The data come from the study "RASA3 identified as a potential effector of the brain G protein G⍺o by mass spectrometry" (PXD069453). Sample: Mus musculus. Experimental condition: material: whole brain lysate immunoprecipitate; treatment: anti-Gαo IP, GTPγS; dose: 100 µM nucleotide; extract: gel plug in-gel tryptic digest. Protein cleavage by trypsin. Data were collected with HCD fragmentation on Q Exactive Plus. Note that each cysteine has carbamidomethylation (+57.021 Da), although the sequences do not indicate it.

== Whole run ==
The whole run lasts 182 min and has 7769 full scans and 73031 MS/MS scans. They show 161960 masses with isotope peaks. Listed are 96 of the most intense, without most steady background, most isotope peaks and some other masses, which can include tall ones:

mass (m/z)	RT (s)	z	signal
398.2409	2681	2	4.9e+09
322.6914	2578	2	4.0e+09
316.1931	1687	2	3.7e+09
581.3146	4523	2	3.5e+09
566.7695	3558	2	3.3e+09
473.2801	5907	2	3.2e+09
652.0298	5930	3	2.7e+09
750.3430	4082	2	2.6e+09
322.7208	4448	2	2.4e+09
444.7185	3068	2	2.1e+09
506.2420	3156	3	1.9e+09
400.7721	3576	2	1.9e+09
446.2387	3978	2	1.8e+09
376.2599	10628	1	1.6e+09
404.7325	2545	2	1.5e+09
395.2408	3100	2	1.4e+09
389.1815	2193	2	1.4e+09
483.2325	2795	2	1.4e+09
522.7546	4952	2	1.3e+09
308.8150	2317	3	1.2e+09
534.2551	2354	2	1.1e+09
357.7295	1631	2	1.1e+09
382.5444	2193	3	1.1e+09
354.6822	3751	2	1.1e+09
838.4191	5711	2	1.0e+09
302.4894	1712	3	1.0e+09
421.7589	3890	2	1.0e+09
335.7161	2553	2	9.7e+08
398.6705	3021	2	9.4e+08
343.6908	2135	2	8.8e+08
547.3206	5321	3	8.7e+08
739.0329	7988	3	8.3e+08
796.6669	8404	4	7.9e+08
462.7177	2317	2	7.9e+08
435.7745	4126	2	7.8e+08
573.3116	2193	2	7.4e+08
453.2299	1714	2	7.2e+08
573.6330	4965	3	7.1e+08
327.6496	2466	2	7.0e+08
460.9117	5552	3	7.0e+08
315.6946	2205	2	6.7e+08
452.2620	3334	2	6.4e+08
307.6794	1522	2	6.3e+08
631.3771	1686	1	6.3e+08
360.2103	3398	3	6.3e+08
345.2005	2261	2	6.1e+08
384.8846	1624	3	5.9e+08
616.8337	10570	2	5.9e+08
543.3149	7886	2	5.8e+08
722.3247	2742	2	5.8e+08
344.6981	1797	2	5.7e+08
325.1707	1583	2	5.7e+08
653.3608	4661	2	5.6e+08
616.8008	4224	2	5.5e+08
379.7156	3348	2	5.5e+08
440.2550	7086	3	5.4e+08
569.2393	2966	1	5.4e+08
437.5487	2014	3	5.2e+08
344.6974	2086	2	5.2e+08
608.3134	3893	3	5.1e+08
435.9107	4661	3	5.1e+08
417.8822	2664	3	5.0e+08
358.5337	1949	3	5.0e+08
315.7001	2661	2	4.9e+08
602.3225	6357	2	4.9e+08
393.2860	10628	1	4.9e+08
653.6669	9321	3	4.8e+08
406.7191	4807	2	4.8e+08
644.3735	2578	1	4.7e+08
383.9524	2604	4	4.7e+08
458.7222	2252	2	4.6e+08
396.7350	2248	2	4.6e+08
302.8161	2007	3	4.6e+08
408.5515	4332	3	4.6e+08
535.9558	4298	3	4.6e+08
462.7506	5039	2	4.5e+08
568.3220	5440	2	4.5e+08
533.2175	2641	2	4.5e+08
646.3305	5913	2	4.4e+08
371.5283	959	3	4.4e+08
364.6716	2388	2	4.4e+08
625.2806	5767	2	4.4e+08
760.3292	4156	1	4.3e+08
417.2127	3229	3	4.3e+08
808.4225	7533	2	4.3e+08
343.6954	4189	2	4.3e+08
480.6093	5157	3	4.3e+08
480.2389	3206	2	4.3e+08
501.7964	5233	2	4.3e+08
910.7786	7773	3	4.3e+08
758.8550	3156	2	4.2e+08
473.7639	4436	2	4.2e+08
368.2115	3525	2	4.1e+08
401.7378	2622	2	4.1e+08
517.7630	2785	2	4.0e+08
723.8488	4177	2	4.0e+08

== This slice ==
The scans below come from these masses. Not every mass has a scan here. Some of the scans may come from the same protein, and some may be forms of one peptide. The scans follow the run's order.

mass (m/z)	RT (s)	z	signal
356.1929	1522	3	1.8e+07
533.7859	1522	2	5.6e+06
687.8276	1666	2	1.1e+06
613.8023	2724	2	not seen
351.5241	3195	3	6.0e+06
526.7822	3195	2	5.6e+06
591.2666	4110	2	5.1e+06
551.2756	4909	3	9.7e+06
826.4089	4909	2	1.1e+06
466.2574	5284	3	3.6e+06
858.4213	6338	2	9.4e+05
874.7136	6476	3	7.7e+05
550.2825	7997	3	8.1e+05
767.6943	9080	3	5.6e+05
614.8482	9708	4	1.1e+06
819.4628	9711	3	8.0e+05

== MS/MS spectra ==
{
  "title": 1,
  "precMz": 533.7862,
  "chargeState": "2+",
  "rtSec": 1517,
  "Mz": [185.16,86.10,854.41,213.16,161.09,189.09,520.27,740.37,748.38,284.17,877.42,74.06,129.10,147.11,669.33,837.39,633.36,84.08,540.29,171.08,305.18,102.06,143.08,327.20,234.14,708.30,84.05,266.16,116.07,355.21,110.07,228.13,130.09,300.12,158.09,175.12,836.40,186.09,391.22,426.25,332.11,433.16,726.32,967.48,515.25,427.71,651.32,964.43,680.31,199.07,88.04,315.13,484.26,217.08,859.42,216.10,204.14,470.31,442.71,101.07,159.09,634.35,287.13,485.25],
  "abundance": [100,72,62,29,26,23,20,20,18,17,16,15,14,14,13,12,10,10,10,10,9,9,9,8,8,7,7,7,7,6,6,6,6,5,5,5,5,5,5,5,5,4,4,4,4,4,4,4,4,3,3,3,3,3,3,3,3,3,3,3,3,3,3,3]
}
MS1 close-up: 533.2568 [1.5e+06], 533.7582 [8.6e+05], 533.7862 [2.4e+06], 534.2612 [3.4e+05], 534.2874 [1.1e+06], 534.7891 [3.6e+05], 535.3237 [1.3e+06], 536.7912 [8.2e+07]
Candidate sequences:
1. VINAENAAHK [99%]
Fragment matches:
mz,ion
84.05,immonium E-H2O
84.08,immonium K-NH3
86.10,immonium L/I
102.06,immonium E
110.07,immonium H
129.10,y1-H2O
130.09,y1-NH3
143.08,AA internal
147.11,y1
158.09,NA-CO internal
185.16,a2
186.09,NA internal
213.16,b2
228.13,IN internal
266.16,y2-H2O
284.17,y2
315.13,NAE internal
327.20,b3
355.21,y3
426.25,y4
427.71,y8^2+
484.26,y9^2+
540.29,y5
651.32,y6-H2O
669.33,y6
740.37,y7
836.40,y8-H2O
837.39,y8-NH3
854.41,y8

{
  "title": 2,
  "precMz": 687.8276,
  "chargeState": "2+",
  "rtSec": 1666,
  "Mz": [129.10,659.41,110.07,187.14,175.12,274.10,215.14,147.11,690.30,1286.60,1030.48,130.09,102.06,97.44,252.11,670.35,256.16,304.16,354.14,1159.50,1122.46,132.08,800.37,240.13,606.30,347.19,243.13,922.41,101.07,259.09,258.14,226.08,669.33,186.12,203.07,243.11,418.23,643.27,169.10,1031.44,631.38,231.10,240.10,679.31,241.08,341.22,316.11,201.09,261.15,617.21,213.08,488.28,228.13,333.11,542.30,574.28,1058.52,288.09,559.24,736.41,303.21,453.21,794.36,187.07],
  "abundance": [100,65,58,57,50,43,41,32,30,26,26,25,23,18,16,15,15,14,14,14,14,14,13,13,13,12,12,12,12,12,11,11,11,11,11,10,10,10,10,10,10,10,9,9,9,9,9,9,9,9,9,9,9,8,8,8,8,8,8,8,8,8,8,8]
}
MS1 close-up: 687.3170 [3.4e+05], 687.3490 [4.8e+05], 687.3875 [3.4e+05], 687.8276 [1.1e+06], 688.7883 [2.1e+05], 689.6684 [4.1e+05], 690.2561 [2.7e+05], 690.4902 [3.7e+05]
Candidate sequences:
1. TLETEGHGMDRK as its M+1 isotope [99%]
Fragment matches:
mz,ion
102.06,immonium E
110.07,immonium H
129.10,y1-H2O
130.09,y1-NH3
147.11,y1
187.14,a2
215.14,b2
252.11,GHG internal
303.21,y2
574.28,b5
606.30,y5
800.37,y7
1030.48,y9
1159.50,y10

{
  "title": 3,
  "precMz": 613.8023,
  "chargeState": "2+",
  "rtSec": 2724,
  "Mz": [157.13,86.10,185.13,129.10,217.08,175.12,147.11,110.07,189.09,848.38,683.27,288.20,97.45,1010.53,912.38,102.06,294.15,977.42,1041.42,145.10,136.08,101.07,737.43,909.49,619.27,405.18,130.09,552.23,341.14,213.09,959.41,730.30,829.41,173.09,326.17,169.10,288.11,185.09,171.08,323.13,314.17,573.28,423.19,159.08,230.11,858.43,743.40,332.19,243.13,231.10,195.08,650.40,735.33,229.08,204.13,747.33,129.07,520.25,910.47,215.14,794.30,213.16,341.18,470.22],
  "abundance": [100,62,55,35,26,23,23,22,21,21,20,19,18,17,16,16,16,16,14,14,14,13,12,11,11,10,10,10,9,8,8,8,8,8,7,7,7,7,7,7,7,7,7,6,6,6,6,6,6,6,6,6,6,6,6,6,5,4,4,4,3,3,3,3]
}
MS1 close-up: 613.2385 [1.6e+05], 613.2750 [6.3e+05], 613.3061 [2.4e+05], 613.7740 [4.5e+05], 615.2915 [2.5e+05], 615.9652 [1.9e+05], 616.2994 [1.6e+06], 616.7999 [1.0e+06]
Candidate sequences:
1. SETGDSSIFRK [99%]
Fragment matches:
mz,ion
86.10,immonium L/I
102.06,immonium E
129.10,y1-H2O
130.09,y1-NH3
147.11,y1
189.09,a2
217.08,b2
650.40,y5
737.43,y6
909.49,y8
1010.53,y9
Probable co-eluting peptide: ALETQMEEM[+15.9949]K, charge 2, m/z 613.27; its peaks: b2 185.13, y2 294.15, b3 314.17, y3 423.19, y4 552.23, y5 683.27, y7 912.38, y8 1041.42

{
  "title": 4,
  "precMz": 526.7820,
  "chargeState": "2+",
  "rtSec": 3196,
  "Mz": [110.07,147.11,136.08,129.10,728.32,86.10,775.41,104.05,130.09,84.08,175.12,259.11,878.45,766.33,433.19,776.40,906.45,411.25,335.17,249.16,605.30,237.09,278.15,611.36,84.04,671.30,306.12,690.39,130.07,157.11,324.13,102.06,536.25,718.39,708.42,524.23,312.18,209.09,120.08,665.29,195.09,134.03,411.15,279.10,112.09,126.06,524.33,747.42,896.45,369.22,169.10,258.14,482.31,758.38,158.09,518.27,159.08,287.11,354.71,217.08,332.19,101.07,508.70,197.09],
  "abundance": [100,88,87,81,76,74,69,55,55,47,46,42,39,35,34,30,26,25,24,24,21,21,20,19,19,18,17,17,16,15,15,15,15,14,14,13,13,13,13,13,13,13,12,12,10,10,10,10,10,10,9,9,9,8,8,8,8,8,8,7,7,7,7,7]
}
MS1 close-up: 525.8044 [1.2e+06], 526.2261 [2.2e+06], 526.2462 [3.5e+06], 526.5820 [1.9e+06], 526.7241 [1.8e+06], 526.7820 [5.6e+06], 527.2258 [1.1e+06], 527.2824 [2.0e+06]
Candidate sequences:
1. RPSYTLGMK [99%]
Fragment matches:
mz,ion
84.08,immonium K-NH3
86.10,immonium L/I
104.05,immonium M
112.09,immonium R-NH3
129.10,y1-H2O
130.09,y1-NH3
136.08,immonium Y
147.11,y1
278.15,y2
335.17,y3
518.27,parent-NH3^2+
605.30,b5
690.39,a6
718.39,b6
747.42,a7
758.38,b7-NH3
775.41,b7
878.45,a8
896.45,y8
906.45,b8

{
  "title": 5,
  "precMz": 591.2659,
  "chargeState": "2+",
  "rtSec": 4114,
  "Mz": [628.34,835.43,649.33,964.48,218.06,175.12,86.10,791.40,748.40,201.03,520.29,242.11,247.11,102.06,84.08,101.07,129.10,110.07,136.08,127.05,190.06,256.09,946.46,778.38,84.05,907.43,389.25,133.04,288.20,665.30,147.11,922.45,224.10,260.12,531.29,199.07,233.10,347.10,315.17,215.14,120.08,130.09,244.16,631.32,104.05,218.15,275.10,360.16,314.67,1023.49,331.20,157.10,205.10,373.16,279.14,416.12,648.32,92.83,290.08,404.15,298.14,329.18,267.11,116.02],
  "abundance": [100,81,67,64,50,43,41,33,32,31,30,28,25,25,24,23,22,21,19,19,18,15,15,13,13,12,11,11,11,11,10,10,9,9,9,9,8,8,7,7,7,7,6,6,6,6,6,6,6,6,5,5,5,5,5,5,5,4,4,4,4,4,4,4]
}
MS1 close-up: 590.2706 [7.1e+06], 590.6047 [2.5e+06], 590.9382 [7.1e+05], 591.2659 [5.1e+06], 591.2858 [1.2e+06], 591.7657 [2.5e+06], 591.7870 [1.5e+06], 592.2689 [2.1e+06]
Candidate sequences:
1. GCESVEMTLR [99%]
Fragment matches:
mz,ion
84.05,immonium E-H2O
86.10,immonium L/I
102.06,immonium E
104.05,immonium M
133.04,immonium C(cam)
175.12,y1
190.06,a2
205.10,MT-CO internal
215.14,TL internal
218.06,b2
233.10,MT internal
288.20,y2
290.08,CE internal
347.10,b3
360.16,VEM internal
389.25,y3
416.12,b4-H2O
520.29,y4
631.32,y5-H2O
649.33,y5
748.40,y6
835.43,y7
946.46,y8-H2O
964.48,y8

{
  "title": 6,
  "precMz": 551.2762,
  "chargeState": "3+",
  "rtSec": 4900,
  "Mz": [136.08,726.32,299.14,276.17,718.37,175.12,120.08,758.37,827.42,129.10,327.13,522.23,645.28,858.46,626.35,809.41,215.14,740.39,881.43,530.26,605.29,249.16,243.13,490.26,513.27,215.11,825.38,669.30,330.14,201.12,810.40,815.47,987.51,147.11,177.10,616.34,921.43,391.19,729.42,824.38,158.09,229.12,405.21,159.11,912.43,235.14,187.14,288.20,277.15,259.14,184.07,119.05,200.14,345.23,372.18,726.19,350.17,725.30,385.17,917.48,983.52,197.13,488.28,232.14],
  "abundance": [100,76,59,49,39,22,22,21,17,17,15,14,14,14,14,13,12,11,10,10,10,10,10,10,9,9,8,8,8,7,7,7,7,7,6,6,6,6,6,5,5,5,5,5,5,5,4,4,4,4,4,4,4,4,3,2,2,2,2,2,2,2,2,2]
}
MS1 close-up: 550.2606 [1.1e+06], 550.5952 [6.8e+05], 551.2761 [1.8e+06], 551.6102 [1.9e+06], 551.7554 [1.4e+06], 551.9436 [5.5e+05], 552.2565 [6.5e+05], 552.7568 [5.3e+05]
Candidate sequences:
1. KPEGTINSVGFMDTR [99%]
Fragment matches:
mz,ion
120.08,immonium F
158.09,y1-NH3
175.12,y1
276.17,y2
385.17,PEGT internal
391.19,y3
405.21,b8-H2O^2+
513.27,b5
522.23,y4
626.35,b6
669.30,y5
726.32,y6
740.39,b7
809.41,b8-H2O
810.40,b8-NH3
827.42,b8
912.43,y8
983.52,b10

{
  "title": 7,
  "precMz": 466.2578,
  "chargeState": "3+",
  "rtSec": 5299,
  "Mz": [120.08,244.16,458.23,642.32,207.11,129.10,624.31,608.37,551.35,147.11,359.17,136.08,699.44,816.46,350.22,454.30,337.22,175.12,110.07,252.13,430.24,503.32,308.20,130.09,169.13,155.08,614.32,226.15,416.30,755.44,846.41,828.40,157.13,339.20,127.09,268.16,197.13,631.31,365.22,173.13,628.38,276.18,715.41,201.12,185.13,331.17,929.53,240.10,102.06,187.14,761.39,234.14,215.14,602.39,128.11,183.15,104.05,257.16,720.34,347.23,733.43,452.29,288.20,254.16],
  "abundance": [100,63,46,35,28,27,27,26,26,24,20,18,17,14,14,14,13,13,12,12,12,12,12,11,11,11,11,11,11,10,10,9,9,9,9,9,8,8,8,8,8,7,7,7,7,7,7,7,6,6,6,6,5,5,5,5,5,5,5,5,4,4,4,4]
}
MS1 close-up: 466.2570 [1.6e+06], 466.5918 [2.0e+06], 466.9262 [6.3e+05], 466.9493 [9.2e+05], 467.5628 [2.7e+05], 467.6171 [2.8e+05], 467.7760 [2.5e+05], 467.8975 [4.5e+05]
Candidate sequences:
1. SRDVPSFGPPIPK [99%]
Fragment matches:
mz,ion
120.08,immonium F
127.09,GP-CO internal
129.10,y1-H2O
130.09,y1-NH3
147.11,y1
155.08,GP internal
169.13,VP-CO internal
197.13,VP internal
226.15,y2-H2O
244.16,y2
252.13,GPP internal
276.18,y5^2+
308.20,PPI internal
331.17,a3
359.17,b3
365.22,GPPI internal
430.24,a4
454.30,y4
458.23,b4
551.35,y5
608.37,y6
614.32,a6
624.31,b6-H2O
642.32,b6
755.44,y7
828.40,b8-H2O
846.41,b8

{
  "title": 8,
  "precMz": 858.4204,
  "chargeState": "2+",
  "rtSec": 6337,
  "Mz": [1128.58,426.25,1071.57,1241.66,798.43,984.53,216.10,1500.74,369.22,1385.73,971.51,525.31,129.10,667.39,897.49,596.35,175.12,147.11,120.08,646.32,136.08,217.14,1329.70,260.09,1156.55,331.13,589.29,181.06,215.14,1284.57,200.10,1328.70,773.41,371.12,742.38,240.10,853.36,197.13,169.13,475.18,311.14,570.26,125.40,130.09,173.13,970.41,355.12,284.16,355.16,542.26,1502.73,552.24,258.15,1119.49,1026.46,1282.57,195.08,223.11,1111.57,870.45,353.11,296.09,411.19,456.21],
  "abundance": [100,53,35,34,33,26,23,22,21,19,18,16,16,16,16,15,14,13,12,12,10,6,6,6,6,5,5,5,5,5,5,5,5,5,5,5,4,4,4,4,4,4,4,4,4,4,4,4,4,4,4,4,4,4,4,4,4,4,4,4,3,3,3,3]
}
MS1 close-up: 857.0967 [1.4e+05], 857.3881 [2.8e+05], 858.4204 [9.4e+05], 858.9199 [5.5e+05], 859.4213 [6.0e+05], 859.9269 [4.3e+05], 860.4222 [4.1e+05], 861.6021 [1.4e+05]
Candidate sequences:
1. SQN[+0.9840]GSLGSSVMAAVGPPR [99%]
Fragment matches:
mz,ion
175.12,y1
216.10,b2
258.15,GSL internal
260.09,N[+0.9840]GS internal
331.13,b3
369.22,y3
371.12,b4-NH3
426.25,y4
475.18,b5
525.31,y5
570.26,b6-H2O
596.35,y6
667.39,y7
742.38,y16-NH3^2+
798.43,y8
897.49,y9
984.53,y10
1071.57,y11
1111.57,y12-NH3
1128.58,y12
1241.66,y13
1328.70,y14
1329.70,y14 iso1
1385.73,y15
1500.74,y16

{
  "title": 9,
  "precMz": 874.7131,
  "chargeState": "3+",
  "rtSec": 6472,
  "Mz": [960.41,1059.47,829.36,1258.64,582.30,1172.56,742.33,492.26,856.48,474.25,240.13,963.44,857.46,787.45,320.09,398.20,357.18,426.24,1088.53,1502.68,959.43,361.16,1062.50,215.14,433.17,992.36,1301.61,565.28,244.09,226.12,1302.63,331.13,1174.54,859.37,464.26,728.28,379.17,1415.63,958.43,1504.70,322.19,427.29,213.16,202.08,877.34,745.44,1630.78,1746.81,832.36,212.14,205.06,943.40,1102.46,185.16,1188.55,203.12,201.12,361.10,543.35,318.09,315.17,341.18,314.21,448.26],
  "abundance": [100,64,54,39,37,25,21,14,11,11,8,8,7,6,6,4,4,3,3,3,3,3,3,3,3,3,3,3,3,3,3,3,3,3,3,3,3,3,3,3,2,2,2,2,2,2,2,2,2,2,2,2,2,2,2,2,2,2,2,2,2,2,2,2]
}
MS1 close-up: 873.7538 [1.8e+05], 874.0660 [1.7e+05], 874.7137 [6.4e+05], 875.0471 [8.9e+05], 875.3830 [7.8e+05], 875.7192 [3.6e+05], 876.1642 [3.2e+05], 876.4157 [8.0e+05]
Candidate sequences:
1. GSLGM[+15.9949]DQGDDKSNELVMSCPYFR [99%]
Fragment matches:
mz,ion
185.16,LV-CO internal
201.12,SL internal
202.08,SN internal
205.06,GM[+15.9949] internal
213.16,LV internal
240.13,b3-H2O
244.09,DQ internal
315.17,b4
320.09,GM[+15.9949]D internal
322.19,y2
331.13,SNE internal
357.18,NEL internal
398.20,b5-CH4SO
433.17,LGM[+15.9949]D internal
565.28,y4-NH3
582.30,y4
742.33,y5
829.36,y6
877.34,b9
959.43,y16^2+
960.41,y7
992.36,b10
1059.47,y8
1172.56,y9
1301.61,y10
1415.63,y11
1502.68,y12
1630.78,y13

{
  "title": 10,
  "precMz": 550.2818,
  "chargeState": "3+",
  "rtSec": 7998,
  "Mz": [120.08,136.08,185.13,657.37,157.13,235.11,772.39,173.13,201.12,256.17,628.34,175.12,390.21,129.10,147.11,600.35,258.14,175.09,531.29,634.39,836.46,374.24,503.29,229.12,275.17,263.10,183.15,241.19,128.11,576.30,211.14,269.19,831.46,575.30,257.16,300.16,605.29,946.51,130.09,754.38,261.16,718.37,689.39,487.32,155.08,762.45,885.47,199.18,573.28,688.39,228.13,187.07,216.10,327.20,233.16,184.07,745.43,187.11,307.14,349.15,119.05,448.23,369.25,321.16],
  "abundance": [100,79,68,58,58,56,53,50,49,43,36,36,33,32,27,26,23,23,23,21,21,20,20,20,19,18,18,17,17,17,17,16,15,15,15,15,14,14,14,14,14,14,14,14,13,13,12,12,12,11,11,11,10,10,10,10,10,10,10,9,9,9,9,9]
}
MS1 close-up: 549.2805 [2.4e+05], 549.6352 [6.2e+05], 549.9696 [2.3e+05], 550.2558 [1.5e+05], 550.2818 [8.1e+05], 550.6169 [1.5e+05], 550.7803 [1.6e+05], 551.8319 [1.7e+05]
Candidate sequences:
1. GSGFSLDVIDGPISQR as its M+1 isotope [99%]
Fragment matches:
mz,ion
120.08,immonium F
175.12,y1
184.07,b3-H2O
321.16,a4
349.15,b4
390.21,y3
503.29,y4
600.35,y5
657.37,y6
754.38,y7-H2O
772.39,y7

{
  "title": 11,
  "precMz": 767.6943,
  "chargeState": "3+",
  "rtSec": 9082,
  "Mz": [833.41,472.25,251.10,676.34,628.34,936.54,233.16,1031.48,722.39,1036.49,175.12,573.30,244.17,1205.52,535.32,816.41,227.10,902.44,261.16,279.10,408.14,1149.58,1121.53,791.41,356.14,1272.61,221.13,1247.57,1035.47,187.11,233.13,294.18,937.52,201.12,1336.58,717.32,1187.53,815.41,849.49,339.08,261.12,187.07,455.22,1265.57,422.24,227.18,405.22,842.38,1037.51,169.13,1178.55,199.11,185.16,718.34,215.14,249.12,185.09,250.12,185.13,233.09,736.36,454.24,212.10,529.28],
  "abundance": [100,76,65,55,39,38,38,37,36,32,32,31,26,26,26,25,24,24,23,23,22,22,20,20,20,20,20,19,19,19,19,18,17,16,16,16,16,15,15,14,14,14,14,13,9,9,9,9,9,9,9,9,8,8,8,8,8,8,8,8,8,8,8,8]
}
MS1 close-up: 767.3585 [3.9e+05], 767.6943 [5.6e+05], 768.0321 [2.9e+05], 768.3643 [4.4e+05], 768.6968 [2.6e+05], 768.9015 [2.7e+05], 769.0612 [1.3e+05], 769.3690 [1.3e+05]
Candidate sequences:
1. DYEIMFHVSTMLPYTPNNK as its M+1 isotope [90%]
Fragment matches:
mz,ion
251.10,a2
261.16,y2
279.10,b2
408.14,b3
455.22,y4-NH3
472.25,y4
573.30,y5
736.36,y6
815.41,y7-H2O
816.41,y14-NH3^2+
833.41,y7
1035.47,b8
1205.52,b10-H2O
1336.58,b11-H2O

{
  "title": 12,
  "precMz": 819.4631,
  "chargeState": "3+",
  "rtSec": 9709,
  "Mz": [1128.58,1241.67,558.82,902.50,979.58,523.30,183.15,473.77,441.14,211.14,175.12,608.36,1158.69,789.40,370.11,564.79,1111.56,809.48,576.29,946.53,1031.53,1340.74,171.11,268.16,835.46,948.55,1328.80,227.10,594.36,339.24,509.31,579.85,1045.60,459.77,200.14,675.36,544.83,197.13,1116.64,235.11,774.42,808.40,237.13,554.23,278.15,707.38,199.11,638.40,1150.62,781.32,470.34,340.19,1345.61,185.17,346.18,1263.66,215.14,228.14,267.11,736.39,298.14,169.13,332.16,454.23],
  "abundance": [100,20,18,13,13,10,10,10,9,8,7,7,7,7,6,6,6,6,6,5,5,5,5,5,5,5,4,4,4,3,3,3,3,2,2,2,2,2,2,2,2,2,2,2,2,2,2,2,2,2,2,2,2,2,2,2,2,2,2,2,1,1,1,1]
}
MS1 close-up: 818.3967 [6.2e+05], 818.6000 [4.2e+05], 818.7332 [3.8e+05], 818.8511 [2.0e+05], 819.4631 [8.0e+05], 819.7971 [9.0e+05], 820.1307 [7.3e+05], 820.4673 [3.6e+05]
Candidate sequences:
1. GLPLKEVLEHVIPELNVQCLR [99%]
Fragment matches:
mz,ion
171.11,b2
175.12,y1
183.15,LP-CO internal
199.11,PE-CO internal
200.14,LN-CO internal
211.14,LP internal
227.10,PE internal
228.14,LN internal
237.13,HV internal
267.11,EH internal
268.16,b3
339.24,PLK internal
340.19,IPE internal
454.23,PELN internal
558.82,b10^2+
564.79,y9^2+
576.29,y4
608.36,b11^2+
675.36,y5
789.40,y6
902.50,y7
979.58,b9
1031.53,y8
1111.56,y9-NH3
1116.64,b10
1128.58,y9
1241.67,y10
1328.80,b12
1340.74,y11

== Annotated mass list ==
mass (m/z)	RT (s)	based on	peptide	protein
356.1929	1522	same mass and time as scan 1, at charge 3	VINAENAAHK	Sipa1l1 (or a close relative)
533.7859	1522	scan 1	VINAENAAHK	Sipa1l1 (or a close relative)
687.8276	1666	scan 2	TLETEGHGMDRK as its M+1 isotope	Sipa1l1
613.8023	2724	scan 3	SETGDSSIFRK	Sipa1l1
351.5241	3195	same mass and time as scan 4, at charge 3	RPSYTLGMK	Sipa1l1
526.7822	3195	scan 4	RPSYTLGMK	Sipa1l1
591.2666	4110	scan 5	GCESVEMTLR	Sipa1l1
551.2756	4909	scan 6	KPEGTINSVGFMDTR	Sipa1l1
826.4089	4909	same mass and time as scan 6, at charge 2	KPEGTINSVGFMDTR	Sipa1l1
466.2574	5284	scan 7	SRDVPSFGPPIPK	Sipa1l1
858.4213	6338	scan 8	SQN[+0.9840]GSLGSSVMAAVGPPR	Sipa1l1
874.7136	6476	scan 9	GSLGM[+15.9949]DQGDDKSNELVMSCPYFR	Sipa1l1
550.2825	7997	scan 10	GSGFSLDVIDGPISQR as its M+1 isotope	Sipa1l1
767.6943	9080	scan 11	DYEIMFHVSTMLPYTPNNK as its M+1 isotope	Sipa1l1
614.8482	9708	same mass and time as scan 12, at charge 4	GLPLKEVLEHVIPELNVQCLR	Sipa1l1
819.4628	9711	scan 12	GLPLKEVLEHVIPELNVQCLR	Sipa1l1

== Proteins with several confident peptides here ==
- Scans 1, 2, 3, 4, 5, 6, 7, 8, 9, 10, 11 and 12: 12 peptides of Signal-induced proliferation-associated 1-like protein 1 (Sipa1l1, Q8C0T5). These scans cover residues 41-58, 254-269, 288-298, 396-418, 567-587, 679-697, 758-770, 788-797, 948-957, 1355-1366, 1468-1482 and 1609-1617 of its 1782 residues. 1 of the peptides could also come from a close relative.